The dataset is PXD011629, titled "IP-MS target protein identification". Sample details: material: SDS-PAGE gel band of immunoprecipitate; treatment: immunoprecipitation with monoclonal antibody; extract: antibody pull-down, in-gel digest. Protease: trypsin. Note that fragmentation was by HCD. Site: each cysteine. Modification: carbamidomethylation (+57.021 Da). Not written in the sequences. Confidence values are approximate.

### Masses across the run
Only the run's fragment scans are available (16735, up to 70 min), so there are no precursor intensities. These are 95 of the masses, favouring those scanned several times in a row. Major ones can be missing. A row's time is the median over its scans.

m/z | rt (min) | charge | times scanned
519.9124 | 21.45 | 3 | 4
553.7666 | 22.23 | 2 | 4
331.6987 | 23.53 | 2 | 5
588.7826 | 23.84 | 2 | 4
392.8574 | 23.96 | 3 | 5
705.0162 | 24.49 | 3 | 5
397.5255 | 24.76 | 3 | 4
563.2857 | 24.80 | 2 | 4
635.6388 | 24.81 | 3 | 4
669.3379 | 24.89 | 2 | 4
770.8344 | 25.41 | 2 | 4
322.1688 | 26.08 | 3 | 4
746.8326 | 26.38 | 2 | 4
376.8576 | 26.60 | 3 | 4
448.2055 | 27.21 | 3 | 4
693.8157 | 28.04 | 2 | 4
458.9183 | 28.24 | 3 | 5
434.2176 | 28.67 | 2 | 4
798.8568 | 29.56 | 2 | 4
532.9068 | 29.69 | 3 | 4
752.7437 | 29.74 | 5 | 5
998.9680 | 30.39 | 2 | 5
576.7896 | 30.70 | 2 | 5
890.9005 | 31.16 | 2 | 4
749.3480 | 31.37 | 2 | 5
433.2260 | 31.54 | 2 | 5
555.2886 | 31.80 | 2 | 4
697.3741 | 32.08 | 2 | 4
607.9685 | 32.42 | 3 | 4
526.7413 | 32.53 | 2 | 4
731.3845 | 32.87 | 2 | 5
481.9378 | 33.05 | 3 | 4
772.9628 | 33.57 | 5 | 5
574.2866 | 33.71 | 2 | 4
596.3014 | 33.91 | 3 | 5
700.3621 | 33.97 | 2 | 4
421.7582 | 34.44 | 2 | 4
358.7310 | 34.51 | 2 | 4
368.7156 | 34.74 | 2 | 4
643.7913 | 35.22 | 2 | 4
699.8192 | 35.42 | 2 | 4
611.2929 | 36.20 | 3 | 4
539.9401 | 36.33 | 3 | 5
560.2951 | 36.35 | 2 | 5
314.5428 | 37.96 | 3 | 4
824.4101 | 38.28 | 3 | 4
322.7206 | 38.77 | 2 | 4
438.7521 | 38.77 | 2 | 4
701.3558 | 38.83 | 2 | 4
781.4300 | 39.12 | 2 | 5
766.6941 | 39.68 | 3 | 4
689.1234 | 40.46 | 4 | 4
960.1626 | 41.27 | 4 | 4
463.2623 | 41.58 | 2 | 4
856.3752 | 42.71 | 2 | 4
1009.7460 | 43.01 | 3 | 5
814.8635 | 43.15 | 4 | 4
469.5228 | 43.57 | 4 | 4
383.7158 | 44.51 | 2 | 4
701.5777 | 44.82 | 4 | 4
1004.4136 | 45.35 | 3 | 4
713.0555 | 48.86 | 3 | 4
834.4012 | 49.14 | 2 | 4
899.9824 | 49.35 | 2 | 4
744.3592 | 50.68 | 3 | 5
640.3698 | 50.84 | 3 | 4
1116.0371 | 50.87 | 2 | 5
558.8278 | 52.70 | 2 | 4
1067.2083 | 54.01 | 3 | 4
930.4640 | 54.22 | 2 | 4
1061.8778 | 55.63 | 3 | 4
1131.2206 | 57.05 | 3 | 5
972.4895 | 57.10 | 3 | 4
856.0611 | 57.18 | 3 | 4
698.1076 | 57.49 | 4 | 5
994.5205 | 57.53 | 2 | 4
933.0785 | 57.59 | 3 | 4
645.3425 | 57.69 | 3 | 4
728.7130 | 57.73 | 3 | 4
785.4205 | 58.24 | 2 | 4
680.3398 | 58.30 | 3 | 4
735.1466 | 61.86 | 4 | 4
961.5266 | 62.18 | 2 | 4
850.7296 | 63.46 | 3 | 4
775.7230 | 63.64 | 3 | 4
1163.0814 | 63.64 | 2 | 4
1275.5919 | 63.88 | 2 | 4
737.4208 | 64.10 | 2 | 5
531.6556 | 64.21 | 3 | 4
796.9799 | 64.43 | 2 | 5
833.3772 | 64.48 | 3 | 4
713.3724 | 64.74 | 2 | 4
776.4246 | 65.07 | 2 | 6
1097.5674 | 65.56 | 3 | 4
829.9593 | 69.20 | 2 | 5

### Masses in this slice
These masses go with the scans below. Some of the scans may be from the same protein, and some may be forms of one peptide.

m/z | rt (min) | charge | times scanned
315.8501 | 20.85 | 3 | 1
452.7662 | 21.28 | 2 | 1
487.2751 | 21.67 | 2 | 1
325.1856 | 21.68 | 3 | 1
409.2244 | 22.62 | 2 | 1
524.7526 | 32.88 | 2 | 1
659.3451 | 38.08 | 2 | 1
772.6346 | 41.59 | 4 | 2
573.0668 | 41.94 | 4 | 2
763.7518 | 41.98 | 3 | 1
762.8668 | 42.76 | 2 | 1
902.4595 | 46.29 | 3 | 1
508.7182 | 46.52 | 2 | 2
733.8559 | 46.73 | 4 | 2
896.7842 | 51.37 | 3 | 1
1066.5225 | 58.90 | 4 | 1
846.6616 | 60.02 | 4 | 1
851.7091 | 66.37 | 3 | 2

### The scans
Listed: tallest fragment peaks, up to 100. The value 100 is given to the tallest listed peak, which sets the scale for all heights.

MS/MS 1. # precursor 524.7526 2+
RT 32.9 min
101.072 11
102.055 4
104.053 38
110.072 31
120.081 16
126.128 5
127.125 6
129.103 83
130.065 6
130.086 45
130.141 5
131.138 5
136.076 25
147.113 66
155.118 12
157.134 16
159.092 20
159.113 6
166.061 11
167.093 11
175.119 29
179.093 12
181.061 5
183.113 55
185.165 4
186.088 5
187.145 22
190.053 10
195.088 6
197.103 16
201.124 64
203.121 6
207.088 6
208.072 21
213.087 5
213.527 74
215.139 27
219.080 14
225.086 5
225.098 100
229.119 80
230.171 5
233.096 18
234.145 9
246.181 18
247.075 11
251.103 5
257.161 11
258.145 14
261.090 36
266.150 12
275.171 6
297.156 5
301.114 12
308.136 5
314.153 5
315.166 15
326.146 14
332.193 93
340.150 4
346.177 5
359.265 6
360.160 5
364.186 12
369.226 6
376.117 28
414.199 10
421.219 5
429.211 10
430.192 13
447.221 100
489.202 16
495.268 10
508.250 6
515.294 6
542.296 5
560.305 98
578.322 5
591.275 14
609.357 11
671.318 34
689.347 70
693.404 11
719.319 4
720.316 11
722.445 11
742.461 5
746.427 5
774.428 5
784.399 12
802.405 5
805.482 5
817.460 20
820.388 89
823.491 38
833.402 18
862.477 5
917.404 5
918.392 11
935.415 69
Peaks accounted for: [(147.11, "y1"), (275.17, "y2"), (332.19, "y3"), (447.22, "y4"), (560.31, "y5"), (689.35, "y6"), (820.39, "y7"), (935.42, "y8"), (229.12, "b2"), (360.16, "b3"), (489.20, "b4"), (129.10, "y1-18"), (130.09, "y1-17"), (257.16, "y2-18"), (258.15, "y2-17"), (315.17, "y3-17"), (429.21, "y4-18"), (430.19, "y4-17"), (542.30, "y5-18"), (917.40, "y8-18"), (918.39, "y8-17"), (201.12, "a2"), (186.09, "internal GQ"), (219.08, "internal DM-28"), (233.10, "internal ME-28"), (247.08, "internal DM"), (261.09, "internal ME"), (301.11, "internal DGQ"), (376.12, "internal DME"), (414.20, "internal IDGQ"), (101.07, "Q immonium"), (102.06, "E immonium"), (104.05, "M immonium")]
Best match: LDMEIDGQK, probability 99%
Protein: SWI/SNF-related matrix-associated actin-dependent regulator of chromatin subfamily B member 1 (SMARCB1, Q12824, Homo sapiens) (or a close relative)

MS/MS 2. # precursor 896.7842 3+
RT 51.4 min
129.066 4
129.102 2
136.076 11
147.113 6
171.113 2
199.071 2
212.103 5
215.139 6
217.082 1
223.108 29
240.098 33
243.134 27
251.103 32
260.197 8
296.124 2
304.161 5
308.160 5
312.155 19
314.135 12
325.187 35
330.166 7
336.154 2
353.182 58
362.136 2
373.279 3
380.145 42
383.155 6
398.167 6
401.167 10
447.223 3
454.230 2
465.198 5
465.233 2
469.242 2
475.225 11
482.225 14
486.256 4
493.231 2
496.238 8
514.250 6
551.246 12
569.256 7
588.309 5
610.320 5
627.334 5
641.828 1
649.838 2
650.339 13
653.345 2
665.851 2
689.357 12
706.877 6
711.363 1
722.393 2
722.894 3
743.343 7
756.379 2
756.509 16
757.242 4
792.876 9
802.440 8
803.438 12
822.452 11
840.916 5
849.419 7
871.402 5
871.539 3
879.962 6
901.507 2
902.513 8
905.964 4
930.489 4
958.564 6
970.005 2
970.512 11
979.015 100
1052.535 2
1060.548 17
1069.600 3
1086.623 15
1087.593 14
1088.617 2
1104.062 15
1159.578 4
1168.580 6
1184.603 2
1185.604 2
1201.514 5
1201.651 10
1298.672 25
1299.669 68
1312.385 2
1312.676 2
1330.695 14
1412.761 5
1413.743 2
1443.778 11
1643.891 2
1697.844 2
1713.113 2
Peaks accounted for: [(147.11, "y1"), (260.20, "y2"), (373.28, "y3"), (756.51, "y6"), (871.54, "y7"), (958.56, "y8"), (1086.62, "y9"), (1201.65, "y10"), (1330.70, "y11"), (665.85, "y11^2+"), (1443.78, "y12"), (722.39, "y12^2+"), (1643.89, "y14"), (822.45, "y14^2+"), (879.96, "y15^2+"), (930.49, "y16^2+"), (979.02, "y17^2+"), (1060.55, "y18^2+"), (1104.06, "y19^2+"), (1168.58, "y20^2+"), (240.10, "b2"), (353.18, "b3"), (482.23, "b4"), (569.26, "b5"), (129.10, "y1-18"), (1069.60, "y9-17"), (1312.68, "y11-18"), (970.01, "y17-18^2+"), (1159.58, "y20-18^2+"), (336.15, "b3-17"), (465.20, "b4-17"), (551.25, "b5-18"), (212.10, "a2"), (325.19, "a3"), (454.23, "a4"), (199.07, "internal ES-18"), (215.14, "internal IE-28"), (217.08, "internal ES"), (223.11, "internal SY-28"), (243.13, "internal IE"), (251.10, "internal SY"), (296.12, "internal PTD-18"), (312.16, "internal IES-18"), (314.14, "internal PTD"), (330.17, "internal IES"), (362.14, "internal ESY-18"), (380.15, "internal ESY"), (401.17, "internal PTDS"), (493.23, "internal IESY"), (514.25, "internal PTDSI"), (627.33, "internal PTDSIL"), (136.08, "Y immonium"), (722.89, "y12^2+ isotope")]
Best match: [Gln->pyro-Glu]-QQIESYPTDSILEDQSDQRVIIK, probability 99%
Protein: SWI/SNF-related matrix-associated actin-dependent regulator of chromatin subfamily B member 1 (SMARCB1, Q12824, Homo sapiens)

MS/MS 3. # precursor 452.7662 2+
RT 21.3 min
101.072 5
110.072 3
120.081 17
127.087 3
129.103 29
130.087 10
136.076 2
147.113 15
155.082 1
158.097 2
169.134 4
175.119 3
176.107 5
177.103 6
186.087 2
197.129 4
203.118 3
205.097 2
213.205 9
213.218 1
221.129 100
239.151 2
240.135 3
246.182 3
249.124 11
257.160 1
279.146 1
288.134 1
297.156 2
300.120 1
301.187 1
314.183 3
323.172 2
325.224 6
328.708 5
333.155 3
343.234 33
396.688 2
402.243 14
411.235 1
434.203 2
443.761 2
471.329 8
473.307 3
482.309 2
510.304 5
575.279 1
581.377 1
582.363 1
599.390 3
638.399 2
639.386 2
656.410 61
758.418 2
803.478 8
Peaks accounted for: [(147.11, "y1"), (246.18, "y2"), (343.23, "y3"), (471.33, "y4"), (599.39, "y5"), (656.41, "y6"), (328.71, "y6^2+"), (803.48, "y7"), (402.24, "y7^2+"), (249.12, "b2"), (434.20, "b4"), (758.42, "b7"), (129.10, "y1-18"), (130.09, "y1-17"), (325.22, "y3-18"), (582.36, "y5-17"), (639.39, "y6-17"), (288.13, "b3-18"), (221.13, "a2"), (443.76, "precursor-18^2+"), (169.13, "internal PV-28"), (177.10, "internal FG-28"), (186.09, "internal GQ"), (197.13, "internal PV"), (205.10, "internal FG"), (257.16, "internal QK"), (314.18, "internal GQK"), (333.16, "internal FGQ"), (411.24, "internal GQKP"), (101.07, "Q immonium"), (120.08, "F immonium")]
Best match: TFGQKPVK, probability 99%
Protein: SWI/SNF-related matrix-associated actin-dependent regulator of chromatin subfamily B member 1 (SMARCB1, Q12824, Homo sapiens)

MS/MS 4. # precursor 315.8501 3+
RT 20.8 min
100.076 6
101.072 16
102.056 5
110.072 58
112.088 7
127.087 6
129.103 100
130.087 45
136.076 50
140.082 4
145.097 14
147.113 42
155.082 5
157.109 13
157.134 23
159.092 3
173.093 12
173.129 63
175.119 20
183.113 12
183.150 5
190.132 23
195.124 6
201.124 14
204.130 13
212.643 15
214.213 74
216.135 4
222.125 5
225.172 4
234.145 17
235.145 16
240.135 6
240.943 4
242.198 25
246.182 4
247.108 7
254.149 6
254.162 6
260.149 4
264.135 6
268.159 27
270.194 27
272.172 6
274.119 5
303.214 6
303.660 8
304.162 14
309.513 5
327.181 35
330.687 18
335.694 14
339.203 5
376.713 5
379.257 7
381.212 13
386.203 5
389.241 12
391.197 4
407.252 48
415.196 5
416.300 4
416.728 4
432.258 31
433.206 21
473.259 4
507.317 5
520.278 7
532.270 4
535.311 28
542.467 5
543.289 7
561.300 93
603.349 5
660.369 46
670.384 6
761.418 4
Peaks accounted for: [(147.11, "y1"), (303.21, "y2"), (432.26, "y3"), (561.30, "y4"), (660.37, "y5"), (330.69, "y5^2+"), (761.42, "y6"), (381.21, "y6^2+"), (416.73, "y7^2+"), (129.10, "y1-18"), (130.09, "y1-17"), (543.29, "y4-18"), (157.13, "a2"), (415.20, "internal EER"), (102.06, "E immonium"), (112.09, "R-17 immonium")]
Best match: LATVEERK, probability 99%
Protein: SWI/SNF-related matrix-associated actin-dependent regulator of chromatin subfamily B member 1 (SMARCB1, Q12824, Homo sapiens) (or a close relative)

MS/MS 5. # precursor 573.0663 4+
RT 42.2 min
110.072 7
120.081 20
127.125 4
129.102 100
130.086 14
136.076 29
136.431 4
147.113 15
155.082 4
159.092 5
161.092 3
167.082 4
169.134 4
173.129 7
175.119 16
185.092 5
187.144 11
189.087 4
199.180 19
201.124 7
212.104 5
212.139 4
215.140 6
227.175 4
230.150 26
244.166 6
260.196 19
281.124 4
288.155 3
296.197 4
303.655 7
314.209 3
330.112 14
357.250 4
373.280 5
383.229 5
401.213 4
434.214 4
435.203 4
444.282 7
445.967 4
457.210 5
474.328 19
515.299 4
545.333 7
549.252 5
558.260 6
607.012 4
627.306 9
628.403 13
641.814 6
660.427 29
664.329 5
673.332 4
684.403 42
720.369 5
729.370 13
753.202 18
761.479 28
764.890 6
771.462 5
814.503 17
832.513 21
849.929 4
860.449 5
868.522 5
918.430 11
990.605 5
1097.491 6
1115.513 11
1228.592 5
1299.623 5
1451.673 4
Peaks accounted for: [(147.11, "y1"), (260.20, "y2"), (373.28, "y3"), (187.14, "y3^2+"), (474.33, "y4"), (660.43, "y6"), (761.48, "y7"), (832.51, "y8"), (230.15, "b2"), (729.37, "b13^2+"), (764.89, "b14^2+"), (129.10, "y1-18"), (130.09, "y1-17"), (814.50, "y8-18"), (212.14, "b2-18"), (720.37, "b13-18^2+"), (849.93, "b16-18^2+"), (161.09, "internal TS-28"), (173.13, "internal VT-28"), (189.09, "internal TS"), (199.18, "internal LL-28"), (201.12, "internal VT"), (212.10, "internal PN"), (215.14, "internal TL"), (227.18, "internal LL"), (288.16, "internal TSV"), (296.20, "internal VTL-18"), (314.21, "internal VTL"), (110.07, "H immonium"), (136.08, "Y immonium")]
Best match: TKPNTKDHGYTTLATSVTLLK, probability 90%
Protein: SWI/SNF-related matrix-associated actin-dependent regulator of chromatin subfamily B member 1 (SMARCB1, Q12824, Homo sapiens)

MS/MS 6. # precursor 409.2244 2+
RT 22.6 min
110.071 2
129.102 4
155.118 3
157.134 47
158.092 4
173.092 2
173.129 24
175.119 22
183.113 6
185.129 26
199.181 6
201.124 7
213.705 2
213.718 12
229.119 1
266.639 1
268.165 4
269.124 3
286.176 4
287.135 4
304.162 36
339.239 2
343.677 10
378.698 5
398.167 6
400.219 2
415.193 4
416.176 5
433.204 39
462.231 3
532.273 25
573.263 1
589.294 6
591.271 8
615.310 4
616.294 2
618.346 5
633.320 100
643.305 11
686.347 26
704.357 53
Compared with scan 4, this peptide measures about 128.09 Da lighter. Shifted by that mass, divided by the ion's charge: scan 4's y2 to 175.12 (y1 here), y3 to 304.16 (y2 here), y4 to 433.20 (y3 here), y5 to 532.27 (y4 here), y5^2+ to 266.64 (y4^2+ here).
Peaks accounted for: [(175.12, "y1"), (304.16, "y2"), (433.20, "y3"), (532.27, "y4"), (266.64, "y4^2+"), (633.32, "y5"), (704.36, "y6"), (185.13, "b2"), (286.18, "b3"), (158.09, "y1-17"), (287.14, "y2-17"), (415.19, "y3-18"), (416.18, "y3-17"), (615.31, "y5-18"), (616.29, "y5-17"), (686.35, "y6-18"), (343.68, "y6-18^2+"), (268.17, "b3-18"), (157.13, "a2"), (400.22, "precursor-18^2+"), (173.09, "internal AT"), (173.13, "internal TV-28"), (183.11, "internal TV-18"), (201.12, "internal TV"), (229.12, "internal VE")]
Best match: LATVEER, probability 99%
Protein: SWI/SNF-related matrix-associated actin-dependent regulator of chromatin subfamily B member 1 (SMARCB1, Q12824, Homo sapiens) (or a close relative)

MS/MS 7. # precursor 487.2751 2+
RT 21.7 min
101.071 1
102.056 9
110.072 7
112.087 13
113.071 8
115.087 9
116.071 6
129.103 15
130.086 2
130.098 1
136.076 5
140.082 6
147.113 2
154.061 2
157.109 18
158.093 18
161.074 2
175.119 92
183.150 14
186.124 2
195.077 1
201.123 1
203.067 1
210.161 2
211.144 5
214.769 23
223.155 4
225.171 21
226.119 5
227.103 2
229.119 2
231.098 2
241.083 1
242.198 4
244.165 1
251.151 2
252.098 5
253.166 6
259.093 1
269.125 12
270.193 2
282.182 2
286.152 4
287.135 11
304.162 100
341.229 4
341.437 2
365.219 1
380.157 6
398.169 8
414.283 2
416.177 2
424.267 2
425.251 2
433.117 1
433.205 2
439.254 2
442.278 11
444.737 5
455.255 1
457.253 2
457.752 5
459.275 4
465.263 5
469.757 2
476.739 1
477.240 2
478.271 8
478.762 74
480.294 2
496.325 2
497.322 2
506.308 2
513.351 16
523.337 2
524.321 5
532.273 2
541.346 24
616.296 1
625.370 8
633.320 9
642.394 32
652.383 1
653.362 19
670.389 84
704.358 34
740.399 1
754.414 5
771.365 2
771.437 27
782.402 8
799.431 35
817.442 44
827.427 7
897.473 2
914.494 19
Compared with scan 6, the neutral mass is about 156.10 Da heavier. Recurring here: that scan's y1, y2, y3, y4, y5 and y6. Shifted by that mass: that scan's b2 to 341.23 (b3 here), b3 to 442.28 (b4 here).
Peaks accounted for: [(175.12, "y1"), (304.16, "y2"), (433.21, "y3"), (532.27, "y4"), (633.32, "y5"), (704.36, "y6"), (817.44, "y7"), (270.19, "b2"), (341.23, "b3"), (442.28, "b4"), (541.35, "b5"), (670.39, "b6"), (799.43, "b7"), (157.11, "y1-18"), (158.09, "y1-17"), (286.15, "y2-18"), (287.14, "y2-17"), (416.18, "y3-17"), (616.30, "y5-17"), (253.17, "b2-17"), (424.27, "b4-18"), (425.25, "b4-17"), (523.34, "b5-18"), (524.32, "b5-17"), (652.38, "b6-18"), (653.36, "b6-17"), (782.40, "b7-17"), (242.20, "a2"), (414.28, "a4"), (513.35, "a5"), (642.39, "a6"), (771.44, "a7"), (478.27, "precursor-18^2+"), (478.76, "precursor-17^2+"), (201.12, "internal TV"), (229.12, "internal VE"), (231.10, "internal EE-28"), (241.08, "internal EE-18"), (259.09, "internal EE"), (102.06, "E immonium"), (112.09, "R-17 immonium")]
Best match: RLATVEER, probability 99%
Protein: SWI/SNF-related matrix-associated actin-dependent regulator of chromatin subfamily B member 1 (SMARCB1, Q12824, Homo sapiens) (or a close relative)

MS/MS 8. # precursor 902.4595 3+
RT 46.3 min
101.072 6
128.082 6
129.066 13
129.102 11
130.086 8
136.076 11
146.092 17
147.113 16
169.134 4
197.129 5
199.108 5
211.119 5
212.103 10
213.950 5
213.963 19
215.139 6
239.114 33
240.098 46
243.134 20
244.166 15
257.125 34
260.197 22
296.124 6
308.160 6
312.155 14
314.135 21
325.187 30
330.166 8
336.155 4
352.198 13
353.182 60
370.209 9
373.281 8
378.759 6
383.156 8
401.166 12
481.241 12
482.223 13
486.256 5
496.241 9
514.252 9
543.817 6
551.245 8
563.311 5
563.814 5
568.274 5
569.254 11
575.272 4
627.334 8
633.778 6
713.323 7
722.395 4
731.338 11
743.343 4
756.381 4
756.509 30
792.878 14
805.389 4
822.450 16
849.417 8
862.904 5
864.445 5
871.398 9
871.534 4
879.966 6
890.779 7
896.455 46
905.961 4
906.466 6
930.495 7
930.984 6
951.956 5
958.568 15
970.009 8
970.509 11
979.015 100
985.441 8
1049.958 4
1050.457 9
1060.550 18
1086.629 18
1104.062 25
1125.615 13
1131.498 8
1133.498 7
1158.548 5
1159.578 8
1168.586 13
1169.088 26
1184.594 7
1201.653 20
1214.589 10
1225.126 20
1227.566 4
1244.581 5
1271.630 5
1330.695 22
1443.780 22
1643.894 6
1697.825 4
Against scan 2, this peptide measures about 17.03 Da heavier. Shared peaks include scan 2's y14, y14^2+, y15^2+, y16^2+, y17^2+, y18^2+, y19^2+ and y20^2+. Moved by the same mass: that scan's b2 to 257.13, b3 to 370.21.
Peaks accounted for: [(147.11, "y1"), (260.20, "y2"), (373.28, "y3"), (756.51, "y6"), (378.76, "y6^2+"), (871.53, "y7"), (958.57, "y8"), (1086.63, "y9"), (543.82, "y9^2+"), (1201.65, "y10"), (1330.70, "y11"), (1443.78, "y12"), (722.40, "y12^2+"), (1643.89, "y14"), (822.45, "y14^2+"), (879.97, "y15^2+"), (930.50, "y16^2+"), (979.02, "y17^2+"), (1060.55, "y18^2+"), (1104.06, "y19^2+"), (1168.59, "y20^2+"), (1225.13, "y21^2+"), (257.13, "b2"), (370.21, "b3"), (129.10, "y1-18"), (130.09, "y1-17"), (970.01, "y17-18^2+"), (970.51, "y17-17^2+"), (1159.58, "y20-18^2+"), (239.11, "b2-18"), (240.10, "b2-17"), (352.20, "b3-18"), (353.18, "b3-17"), (481.24, "b4-18"), (482.22, "b4-17"), (568.27, "b5-18"), (569.25, "b5-17"), (731.34, "b6-18"), (1131.50, "b10-18"), (1244.58, "b11-18"), (1214.59, "b21-18^2+"), (1271.63, "b22-17^2+"), (101.07, "a1"), (896.46, "precursor-18^3+"), (199.11, "internal PT"), (215.14, "internal IE-28"), (243.13, "internal IE"), (296.12, "internal PTD-18"), (312.16, "internal IES-18"), (314.14, "internal PTD"), (330.17, "internal IES"), (401.17, "internal PTDS"), (514.25, "internal PTDSI"), (627.33, "internal PTDSIL"), (136.08, "Y immonium"), (1169.09, "y20^2+ isotope")]
Best match: QQIESYPTDSILEDQSDQRVIIK, probability 99%
Protein: SWI/SNF-related matrix-associated actin-dependent regulator of chromatin subfamily B member 1 (SMARCB1, Q12824, Homo sapiens)

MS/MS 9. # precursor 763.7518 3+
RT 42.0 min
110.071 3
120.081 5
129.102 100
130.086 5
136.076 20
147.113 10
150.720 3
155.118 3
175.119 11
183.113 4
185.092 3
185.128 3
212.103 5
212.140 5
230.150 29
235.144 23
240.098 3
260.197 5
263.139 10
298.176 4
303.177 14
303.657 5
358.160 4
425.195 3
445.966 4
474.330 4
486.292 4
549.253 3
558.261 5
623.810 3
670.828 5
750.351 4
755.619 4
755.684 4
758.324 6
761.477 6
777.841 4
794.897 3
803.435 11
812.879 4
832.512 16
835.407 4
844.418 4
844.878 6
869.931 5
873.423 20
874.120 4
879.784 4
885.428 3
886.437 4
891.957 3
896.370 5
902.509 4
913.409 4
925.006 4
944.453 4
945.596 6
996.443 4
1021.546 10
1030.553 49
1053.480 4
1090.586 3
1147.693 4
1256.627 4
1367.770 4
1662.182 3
The same neutral mass as scan 5, in a different charge state and at about the same time. Shared peaks include scan 5's b2, y1, y2, y4, y7 and y8.
Peaks accounted for: [(147.11, "y1"), (260.20, "y2"), (474.33, "y4"), (761.48, "y7"), (832.51, "y8"), (945.60, "y9"), (1147.69, "y11"), (1367.77, "y13"), (925.01, "y17^2+"), (1030.55, "y19^2+"), (230.15, "b2"), (129.10, "y1-18"), (130.09, "y1-17"), (1021.55, "y19-18^2+"), (212.14, "b2-18"), (263.14, "b5-17^2+"), (110.07, "H immonium"), (136.08, "Y immonium")]
Best match: TKPNTKDHGYTTLATSVTLLK, probability 99%
Protein: SWI/SNF-related matrix-associated actin-dependent regulator of chromatin subfamily B member 1 (SMARCB1, Q12824, Homo sapiens)

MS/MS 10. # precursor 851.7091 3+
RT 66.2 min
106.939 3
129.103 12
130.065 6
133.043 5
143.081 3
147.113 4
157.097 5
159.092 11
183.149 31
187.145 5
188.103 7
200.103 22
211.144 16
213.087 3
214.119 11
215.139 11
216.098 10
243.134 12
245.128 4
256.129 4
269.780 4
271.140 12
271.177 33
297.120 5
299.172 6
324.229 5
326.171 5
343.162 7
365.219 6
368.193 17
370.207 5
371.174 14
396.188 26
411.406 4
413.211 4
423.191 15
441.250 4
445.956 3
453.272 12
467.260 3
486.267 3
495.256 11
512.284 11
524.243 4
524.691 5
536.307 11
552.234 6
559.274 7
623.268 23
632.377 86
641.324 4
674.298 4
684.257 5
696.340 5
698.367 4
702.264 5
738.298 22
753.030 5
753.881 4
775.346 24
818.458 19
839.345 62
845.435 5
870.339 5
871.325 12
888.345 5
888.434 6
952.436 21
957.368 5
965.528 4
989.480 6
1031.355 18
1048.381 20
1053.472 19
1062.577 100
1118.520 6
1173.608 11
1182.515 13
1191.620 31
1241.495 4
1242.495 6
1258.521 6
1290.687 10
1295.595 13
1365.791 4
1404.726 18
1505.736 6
Peaks accounted for: [(147.11, "y1"), (423.19, "y3"), (552.23, "y4"), (623.27, "y5"), (738.30, "y6"), (839.35, "y7"), (952.44, "y8"), (1053.47, "y9"), (1182.52, "y10"), (1295.60, "y11"), (1505.74, "y13"), (216.10, "b2"), (702.26, "b7"), (888.35, "b8"), (1048.38, "b9"), (1258.52, "b11"), (129.10, "y1-18"), (559.27, "y5-64"), (674.30, "y6-64"), (775.35, "y7-64"), (888.43, "y8-64"), (989.48, "y9-64"), (1118.52, "y10-64"), (696.34, "y12-17^2+"), (684.26, "b7-18"), (870.34, "b8-18"), (871.33, "b8-17"), (1031.36, "b9-17"), (1241.50, "b11-17"), (188.10, "a2"), (245.13, "a3"), (324.23, "internal PLL"), (371.17, "internal CPL"), (453.27, "internal PLLE"), (133.04, "C(cam) immonium"), (159.09, "W immonium"), (1242.50, "b11-17 isotope")]
Best match: NTGDADQWCPLLETLTDAEM[Oxidation]EK, probability 99%
Protein: SWI/SNF-related matrix-associated actin-dependent regulator of chromatin subfamily B member 1 (SMARCB1, Q12824, Homo sapiens) (or a close relative)
Likely interfering peptide: AAGVNVEPFWPGLFAK (2+), giving b2 143.08, b3 200.10, b4 299.17, y3 365.22, b5 413.21, b6 512.28, y6 632.38, b7 641.32, y7 818.46, y8 965.53, y9 1062.58, y10 1191.62, y11 1290.69, y12 1404.73

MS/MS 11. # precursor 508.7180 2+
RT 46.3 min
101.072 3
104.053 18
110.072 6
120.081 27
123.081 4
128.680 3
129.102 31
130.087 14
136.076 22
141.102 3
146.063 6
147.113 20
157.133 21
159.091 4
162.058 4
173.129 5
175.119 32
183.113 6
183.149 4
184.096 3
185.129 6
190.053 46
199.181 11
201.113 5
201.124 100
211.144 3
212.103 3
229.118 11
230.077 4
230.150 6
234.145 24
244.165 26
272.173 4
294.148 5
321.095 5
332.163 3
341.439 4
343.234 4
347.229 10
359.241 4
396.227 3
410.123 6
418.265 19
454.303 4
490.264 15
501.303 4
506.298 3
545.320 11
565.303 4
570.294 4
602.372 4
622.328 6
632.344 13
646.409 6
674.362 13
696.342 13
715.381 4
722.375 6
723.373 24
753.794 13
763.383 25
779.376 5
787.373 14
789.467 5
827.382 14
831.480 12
Peaks accounted for: [(147.11, "y1"), (234.15, "y2"), (347.23, "y3"), (418.27, "y4"), (565.30, "y5"), (696.34, "y6"), (827.38, "y7"), (190.05, "b1"), (321.10, "b2"), (129.10, "y1-18"), (130.09, "y1-17"), (201.12, "y4-17^2+"), (501.30, "y5-64"), (632.34, "y6-64"), (763.38, "y7-64"), (162.06, "a1"), (332.16, "internal M[Oxidation]AL"), (410.12, "internal MMM[Oxidation]"), (104.05, "M immonium")]
Best match: [Acetyl]-M[Oxidation]MMM[Oxidation]ALSK, probability 95%
Protein: SWI/SNF-related matrix-associated actin-dependent regulator of chromatin subfamily B member 1 (SMARCB1, Q12824, Homo sapiens)

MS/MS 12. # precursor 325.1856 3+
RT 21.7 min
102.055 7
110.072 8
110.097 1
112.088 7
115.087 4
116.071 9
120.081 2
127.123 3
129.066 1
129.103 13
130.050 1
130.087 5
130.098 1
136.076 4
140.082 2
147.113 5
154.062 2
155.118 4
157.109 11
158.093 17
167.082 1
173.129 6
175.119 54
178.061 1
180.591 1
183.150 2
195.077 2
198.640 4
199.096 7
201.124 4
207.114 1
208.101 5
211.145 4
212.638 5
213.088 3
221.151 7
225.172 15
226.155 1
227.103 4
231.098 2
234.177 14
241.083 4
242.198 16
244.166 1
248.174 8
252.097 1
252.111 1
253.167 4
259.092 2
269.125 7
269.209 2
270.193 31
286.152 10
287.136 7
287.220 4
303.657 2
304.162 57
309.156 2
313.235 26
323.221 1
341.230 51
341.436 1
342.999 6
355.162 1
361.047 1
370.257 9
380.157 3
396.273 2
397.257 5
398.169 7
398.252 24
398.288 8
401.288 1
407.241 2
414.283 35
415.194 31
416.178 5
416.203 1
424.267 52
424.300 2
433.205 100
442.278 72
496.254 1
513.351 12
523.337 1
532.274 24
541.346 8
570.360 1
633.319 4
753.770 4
The same neutral mass as scan 7, in a different charge state and at about the same time. The peaks in common include that scan's b3, b4, b5, y1, y2, y3, y4 and y5.
Peaks accounted for: [(175.12, "y1"), (304.16, "y2"), (433.21, "y3"), (532.27, "y4"), (633.32, "y5"), (270.19, "b2"), (341.23, "b3"), (442.28, "b4"), (541.35, "b5"), (157.11, "y1-18"), (158.09, "y1-17"), (286.15, "y2-18"), (287.14, "y2-17"), (415.19, "y3-18"), (416.18, "y3-17"), (208.10, "y3-18^2+"), (253.17, "b2-17"), (323.22, "b3-18"), (424.27, "b4-18"), (212.64, "b4-18^2+"), (523.34, "b5-18"), (242.20, "a2"), (313.24, "a3"), (414.28, "a4"), (513.35, "a5"), (173.13, "internal TV-28"), (201.12, "internal TV"), (231.10, "internal EE-28"), (241.08, "internal EE-18"), (259.09, "internal EE"), (102.06, "E immonium"), (112.09, "R-17 immonium")]
Best match: RLATVEER, probability 99%
Protein: SWI/SNF-related matrix-associated actin-dependent regulator of chromatin subfamily B member 1 (SMARCB1, Q12824, Homo sapiens) (or a close relative)

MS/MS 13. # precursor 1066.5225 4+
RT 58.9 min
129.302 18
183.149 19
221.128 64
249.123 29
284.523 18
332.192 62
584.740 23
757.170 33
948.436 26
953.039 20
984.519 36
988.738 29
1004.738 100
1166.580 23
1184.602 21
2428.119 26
Peaks accounted for: [(332.19, "y3"), (984.52, "y17^2+"), (1184.60, "y21^2+"), (249.12, "b2"), (221.13, "a2")]
Best match: TFPLCFDDHDPAVIHENASQPEVLVPIRLDM[Oxidation]EIDGQK at M+1, probability 55%
Protein: SWI/SNF-related matrix-associated actin-dependent regulator of chromatin subfamily B member 1 (SMARCB1, Q12824, Homo sapiens), if the peptide is right

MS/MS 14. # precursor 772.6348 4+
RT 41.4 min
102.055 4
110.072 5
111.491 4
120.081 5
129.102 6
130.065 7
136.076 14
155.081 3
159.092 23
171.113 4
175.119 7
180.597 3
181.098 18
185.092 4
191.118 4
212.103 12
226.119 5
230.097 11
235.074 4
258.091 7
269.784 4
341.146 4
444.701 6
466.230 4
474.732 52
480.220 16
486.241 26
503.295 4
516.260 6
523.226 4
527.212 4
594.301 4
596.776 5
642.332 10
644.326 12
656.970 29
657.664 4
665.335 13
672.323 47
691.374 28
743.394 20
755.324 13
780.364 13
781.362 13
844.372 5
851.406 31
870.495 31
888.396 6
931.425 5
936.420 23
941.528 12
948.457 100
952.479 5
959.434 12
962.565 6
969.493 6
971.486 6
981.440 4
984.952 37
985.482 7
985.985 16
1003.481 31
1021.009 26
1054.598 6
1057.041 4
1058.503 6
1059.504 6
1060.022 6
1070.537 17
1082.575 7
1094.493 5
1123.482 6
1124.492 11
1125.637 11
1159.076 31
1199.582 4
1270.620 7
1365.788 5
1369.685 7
Peaks accounted for: [(175.12, "y1"), (503.30, "y4"), (691.37, "y6"), (851.41, "y7"), (948.46, "y8"), (474.73, "y8^2+"), (1003.48, "y18^2+"), (1060.02, "y19^2+"), (1159.08, "y21^2+"), (486.24, "b4"), (672.32, "b5"), (969.49, "b8"), (1082.58, "b9"), (985.48, "b17^2+"), (1021.01, "b18^2+"), (1070.54, "b19^2+"), (931.43, "y8-17"), (665.34, "y12-17^2+"), (644.33, "a5"), (171.11, "internal AV"), (212.10, "internal PN"), (230.10, "internal PC-28"), (258.09, "internal PC"), (523.23, "internal PNSSH"), (110.07, "H immonium"), (159.09, "W immonium"), (985.99, "b17^2+ isotope")]
Best match: RNSQWVPTLPNSSHHLDAVPCSTTINR, probability 90%
Protein: SWI/SNF-related matrix-associated actin-dependent regulator of chromatin subfamily B member 1 (SMARCB1, Q12824, Homo sapiens) (or a close relative)

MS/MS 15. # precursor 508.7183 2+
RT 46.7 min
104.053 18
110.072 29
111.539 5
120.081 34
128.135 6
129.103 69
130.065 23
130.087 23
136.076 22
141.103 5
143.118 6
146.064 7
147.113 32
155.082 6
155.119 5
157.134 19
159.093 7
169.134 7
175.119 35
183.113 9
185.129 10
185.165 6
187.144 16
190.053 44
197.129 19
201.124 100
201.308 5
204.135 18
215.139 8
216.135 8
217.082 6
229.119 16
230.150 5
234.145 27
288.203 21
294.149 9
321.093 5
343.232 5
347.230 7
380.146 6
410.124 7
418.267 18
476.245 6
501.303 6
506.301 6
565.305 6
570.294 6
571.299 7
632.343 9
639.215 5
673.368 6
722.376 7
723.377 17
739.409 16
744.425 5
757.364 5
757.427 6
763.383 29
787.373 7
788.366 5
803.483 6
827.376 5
Same precursor as scan 11 and at about the same time. Recurring here: scan 11's b1, b2, y1, y2, y3, y4, y5 and y7.
Peaks accounted for: [(147.11, "y1"), (234.15, "y2"), (347.23, "y3"), (418.27, "y4"), (565.31, "y5"), (827.38, "y7"), (190.05, "b1"), (321.09, "b2"), (129.10, "y1-18"), (130.09, "y1-17"), (216.14, "y2-18"), (201.12, "y4-17^2+"), (501.30, "y5-64"), (632.34, "y6-64"), (763.38, "y7-64"), (410.12, "internal MMM[Oxidation]"), (104.05, "M immonium")]
Best match: [Acetyl]-M[Oxidation]MMM[Oxidation]ALSK, probability 85%; alternatively [Acetyl]-M[Oxidation]MM[Oxidation]MALSK, probability 10%
Protein: SWI/SNF-related matrix-associated actin-dependent regulator of chromatin subfamily B member 1 (SMARCB1, Q12824, Homo sapiens)

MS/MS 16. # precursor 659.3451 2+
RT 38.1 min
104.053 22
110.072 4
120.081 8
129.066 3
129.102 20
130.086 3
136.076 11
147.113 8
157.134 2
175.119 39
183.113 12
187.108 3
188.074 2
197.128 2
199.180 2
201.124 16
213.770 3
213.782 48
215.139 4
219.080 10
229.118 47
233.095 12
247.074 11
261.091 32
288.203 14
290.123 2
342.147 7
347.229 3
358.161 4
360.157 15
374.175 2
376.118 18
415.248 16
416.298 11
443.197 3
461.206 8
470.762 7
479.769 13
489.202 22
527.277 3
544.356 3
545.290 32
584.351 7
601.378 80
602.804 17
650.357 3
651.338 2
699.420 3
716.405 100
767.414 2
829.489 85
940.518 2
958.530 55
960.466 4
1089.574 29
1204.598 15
Compared with scan 1, this peptide measures about 269.18 Da heavier. Recurring here: that scan's b2, b3 and b4. Shifted by that mass: that scan's y1 to 416.30 (y3 here), y2 to 544.36 (y4 here), y3 to 601.38 (y5 here), y4 to 716.41 (y6 here), y5 to 829.49 (y7 here).
Peaks accounted for: [(175.12, "y1"), (288.20, "y2"), (416.30, "y3"), (544.36, "y4"), (601.38, "y5"), (716.41, "y6"), (829.49, "y7"), (415.25, "y7^2+"), (958.53, "y8"), (479.77, "y8^2+"), (1089.57, "y9"), (545.29, "y9^2+"), (1204.60, "y10"), (602.80, "y10^2+"), (229.12, "b2"), (360.16, "b3"), (489.20, "b4"), (584.35, "y5-17"), (940.52, "y8-18"), (470.76, "y8-18^2+"), (342.15, "b3-18"), (201.12, "a2"), (461.21, "a4"), (219.08, "internal DM-28"), (233.10, "internal ME-28"), (247.07, "internal DM"), (261.09, "internal ME"), (358.16, "internal EID"), (374.18, "internal MEI"), (376.12, "internal DME"), (104.05, "M immonium")]
Best match: LDMEIDGQKLR, probability 99%
Protein: SWI/SNF-related matrix-associated actin-dependent regulator of chromatin subfamily B member 1 (SMARCB1, Q12824, Homo sapiens) (or a close relative)

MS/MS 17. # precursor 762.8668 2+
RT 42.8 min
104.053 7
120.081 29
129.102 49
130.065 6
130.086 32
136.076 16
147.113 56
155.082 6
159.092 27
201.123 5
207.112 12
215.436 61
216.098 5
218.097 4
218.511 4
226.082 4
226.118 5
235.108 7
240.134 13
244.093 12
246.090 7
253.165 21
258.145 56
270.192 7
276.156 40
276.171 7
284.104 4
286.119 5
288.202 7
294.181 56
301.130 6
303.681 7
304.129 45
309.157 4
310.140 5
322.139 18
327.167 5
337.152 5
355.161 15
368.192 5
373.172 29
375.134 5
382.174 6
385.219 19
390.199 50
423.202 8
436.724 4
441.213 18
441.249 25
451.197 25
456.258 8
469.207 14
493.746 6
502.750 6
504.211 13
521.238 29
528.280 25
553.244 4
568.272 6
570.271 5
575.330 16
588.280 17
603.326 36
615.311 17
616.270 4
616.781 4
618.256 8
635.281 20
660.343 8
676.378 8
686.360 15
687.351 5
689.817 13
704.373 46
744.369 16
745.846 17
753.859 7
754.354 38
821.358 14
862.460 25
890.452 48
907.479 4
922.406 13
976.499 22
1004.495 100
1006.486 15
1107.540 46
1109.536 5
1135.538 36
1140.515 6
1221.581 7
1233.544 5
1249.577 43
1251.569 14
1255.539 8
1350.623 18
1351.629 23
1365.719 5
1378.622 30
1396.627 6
Peaks accounted for: [(147.11, "y1"), (276.16, "y2"), (390.20, "y3"), (521.24, "y4"), (635.28, "y5"), (821.36, "y6"), (922.41, "y7"), (1140.52, "y9"), (1255.54, "y10"), (270.19, "b2"), (385.22, "b3"), (456.26, "b4"), (603.33, "b5"), (704.37, "b6"), (890.45, "b7"), (1004.50, "b8"), (502.75, "b8^2+"), (1135.54, "b9"), (568.27, "b9^2+"), (1249.58, "b10"), (1378.62, "b11"), (689.82, "b11^2+"), (129.10, "y1-18"), (130.09, "y1-17"), (258.15, "y2-18"), (373.17, "y3-17"), (504.21, "y4-17"), (618.26, "y5-17"), (253.17, "b2-17"), (368.19, "b3-17"), (686.36, "b6-18"), (687.35, "b6-17"), (436.72, "b7-18^2+"), (493.75, "b8-18^2+"), (616.78, "b10-17^2+"), (575.33, "a5"), (676.38, "a6"), (862.46, "a7"), (976.50, "a8"), (1107.54, "a9"), (1221.58, "a10"), (1350.62, "a11"), (753.86, "precursor-18^2+"), (754.35, "precursor-17^2+"), (216.10, "internal NE-28"), (218.10, "internal NM-28"), (226.08, "internal NE-18"), (244.09, "internal NE"), (246.09, "internal NM"), (301.13, "internal WN"), (375.13, "internal MNE"), (104.05, "M immonium"), (120.08, "F immonium"), (159.09, "W immonium"), (1351.63, "a11 isotope")]
Best match: LRDAFTWNMNEK, probability 99%
Protein: SWI/SNF-related matrix-associated actin-dependent regulator of chromatin subfamily B member 1 (SMARCB1, Q12824, Homo sapiens) (or a close relative)

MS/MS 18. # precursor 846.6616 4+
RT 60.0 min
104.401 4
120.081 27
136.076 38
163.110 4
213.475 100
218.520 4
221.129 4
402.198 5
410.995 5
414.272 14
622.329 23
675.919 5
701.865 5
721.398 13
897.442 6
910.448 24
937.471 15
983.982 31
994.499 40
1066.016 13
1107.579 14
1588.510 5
Peaks accounted for: [(622.33, "y5"), (721.40, "y6"), (937.47, "y8"), (994.50, "y9"), (1107.58, "y10"), (910.45, "b16^2+"), (983.98, "b17^2+"), (221.13, "a2"), (120.08, "F immonium"), (136.08, "Y immonium")]
Best match: TFGQKPVKFQLEDDGEFYM[Oxidation]IGSEVGNYLR, probability 90%
Protein: SWI/SNF-related matrix-associated actin-dependent regulator of chromatin subfamily B member 1 (SMARCB1, Q12824, Homo sapiens)

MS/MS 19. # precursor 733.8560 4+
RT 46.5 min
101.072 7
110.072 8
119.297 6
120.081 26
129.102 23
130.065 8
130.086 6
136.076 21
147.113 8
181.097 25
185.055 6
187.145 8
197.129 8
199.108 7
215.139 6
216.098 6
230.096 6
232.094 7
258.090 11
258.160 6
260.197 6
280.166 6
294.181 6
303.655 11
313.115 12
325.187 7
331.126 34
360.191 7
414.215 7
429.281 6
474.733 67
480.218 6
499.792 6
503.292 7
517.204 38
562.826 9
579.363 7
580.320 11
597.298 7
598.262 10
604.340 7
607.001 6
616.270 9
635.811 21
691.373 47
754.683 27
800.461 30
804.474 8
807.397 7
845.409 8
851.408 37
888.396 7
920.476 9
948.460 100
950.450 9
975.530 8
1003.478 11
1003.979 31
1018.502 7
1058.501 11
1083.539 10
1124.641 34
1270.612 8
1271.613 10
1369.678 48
Against scan 14, this peptide measures about 155.12 Da lighter. Shared peaks include scan 14's y4, y6, y7, y8, y8^2+ and y18^2+. Shifted by that mass: that scan's b4 to 331.13 (b3 here), b5 to 517.20 (b4 here).
Peaks accounted for: [(503.29, "y4"), (604.34, "y5"), (691.37, "y6"), (851.41, "y7"), (948.46, "y8"), (474.73, "y8^2+"), (1003.48, "y18^2+"), (331.13, "b3"), (517.20, "b4"), (616.27, "b5"), (845.41, "y15-18^2+"), (185.06, "b2-18"), (313.12, "b3-18"), (598.26, "b5-18"), (181.10, "internal PT-18"), (187.15, "internal TL-28"), (197.13, "internal VP"), (199.11, "internal PT"), (215.14, "internal TL"), (216.10, "internal SQ"), (230.10, "internal PC-28"), (258.09, "internal PC"), (325.19, "internal LPN"), (414.22, "internal QWV"), (101.07, "Q immonium"), (110.07, "H immonium")]
Best match: N[Deamidated]SQWVPTLPNSSHHLDAVPCSTTINR, probability 85%
Protein: SWI/SNF-related matrix-associated actin-dependent regulator of chromatin subfamily B member 1 (SMARCB1, Q12824, Homo sapiens) (or a close relative)

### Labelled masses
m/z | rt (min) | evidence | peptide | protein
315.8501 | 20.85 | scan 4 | LATVEERK | SMARCB1 (or a close relative)
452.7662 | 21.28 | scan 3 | TFGQKPVK | SMARCB1
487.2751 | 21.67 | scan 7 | RLATVEER | SMARCB1 (or a close relative)
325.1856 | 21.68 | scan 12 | RLATVEER | SMARCB1 (or a close relative)
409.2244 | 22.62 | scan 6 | LATVEER | SMARCB1 (or a close relative)
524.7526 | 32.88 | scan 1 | LDMEIDGQK | SMARCB1 (or a close relative)
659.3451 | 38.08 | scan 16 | LDMEIDGQKLR | SMARCB1 (or a close relative)
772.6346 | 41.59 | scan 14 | RNSQWVPTLPNSSHHLDAVPCSTTINR | SMARCB1 (or a close relative)
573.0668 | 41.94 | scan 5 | TKPNTKDHGYTTLATSVTLLK | SMARCB1
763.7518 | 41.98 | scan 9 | TKPNTKDHGYTTLATSVTLLK | SMARCB1
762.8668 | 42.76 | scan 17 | LRDAFTWNMNEK | SMARCB1 (or a close relative)
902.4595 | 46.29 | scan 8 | QQIESYPTDSILEDQSDQRVIIK | SMARCB1
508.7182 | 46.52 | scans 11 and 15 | [Acetyl]-M[Oxidation]MMM[Oxidation]ALSK | SMARCB1
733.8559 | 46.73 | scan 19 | N[Deamidated]SQWVPTLPNSSHHLDAVPCSTTINR | SMARCB1 (or a close relative)
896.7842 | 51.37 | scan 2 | [Gln->pyro-Glu]-QQIESYPTDSILEDQSDQRVIIK | SMARCB1
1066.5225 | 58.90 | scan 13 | TFPLCFDDHDPAVIHENASQPEVLVPIRLDM[Oxidation]EIDGQK at M+1 (uncertain) | SMARCB1, if the peptide is right
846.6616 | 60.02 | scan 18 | TFGQKPVKFQLEDDGEFYM[Oxidation]IGSEVGNYLR | SMARCB1
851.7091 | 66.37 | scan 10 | NTGDADQWCPLLETLTDAEM[Oxidation]EK | SMARCB1 (or a close relative)

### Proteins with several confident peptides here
- Scans 1, 2, 3, 4, 5, 6, 7, 8, 9, 10, 11, 12, 14, 15, 16, 17, 18 and 19: 14 peptides of SWI/SNF-related matrix-associated actin-dependent regulator of chromatin subfamily B member 1 (SMARCB1, Q12824, Homo sapiens). These scans cover residues 1-37, 53-61, 72-92, 127-153, 191-211, 243-265 and 342-363 of its 385 residues. 9 of the peptides could also come from a close relative. Scan 13 may belong here too.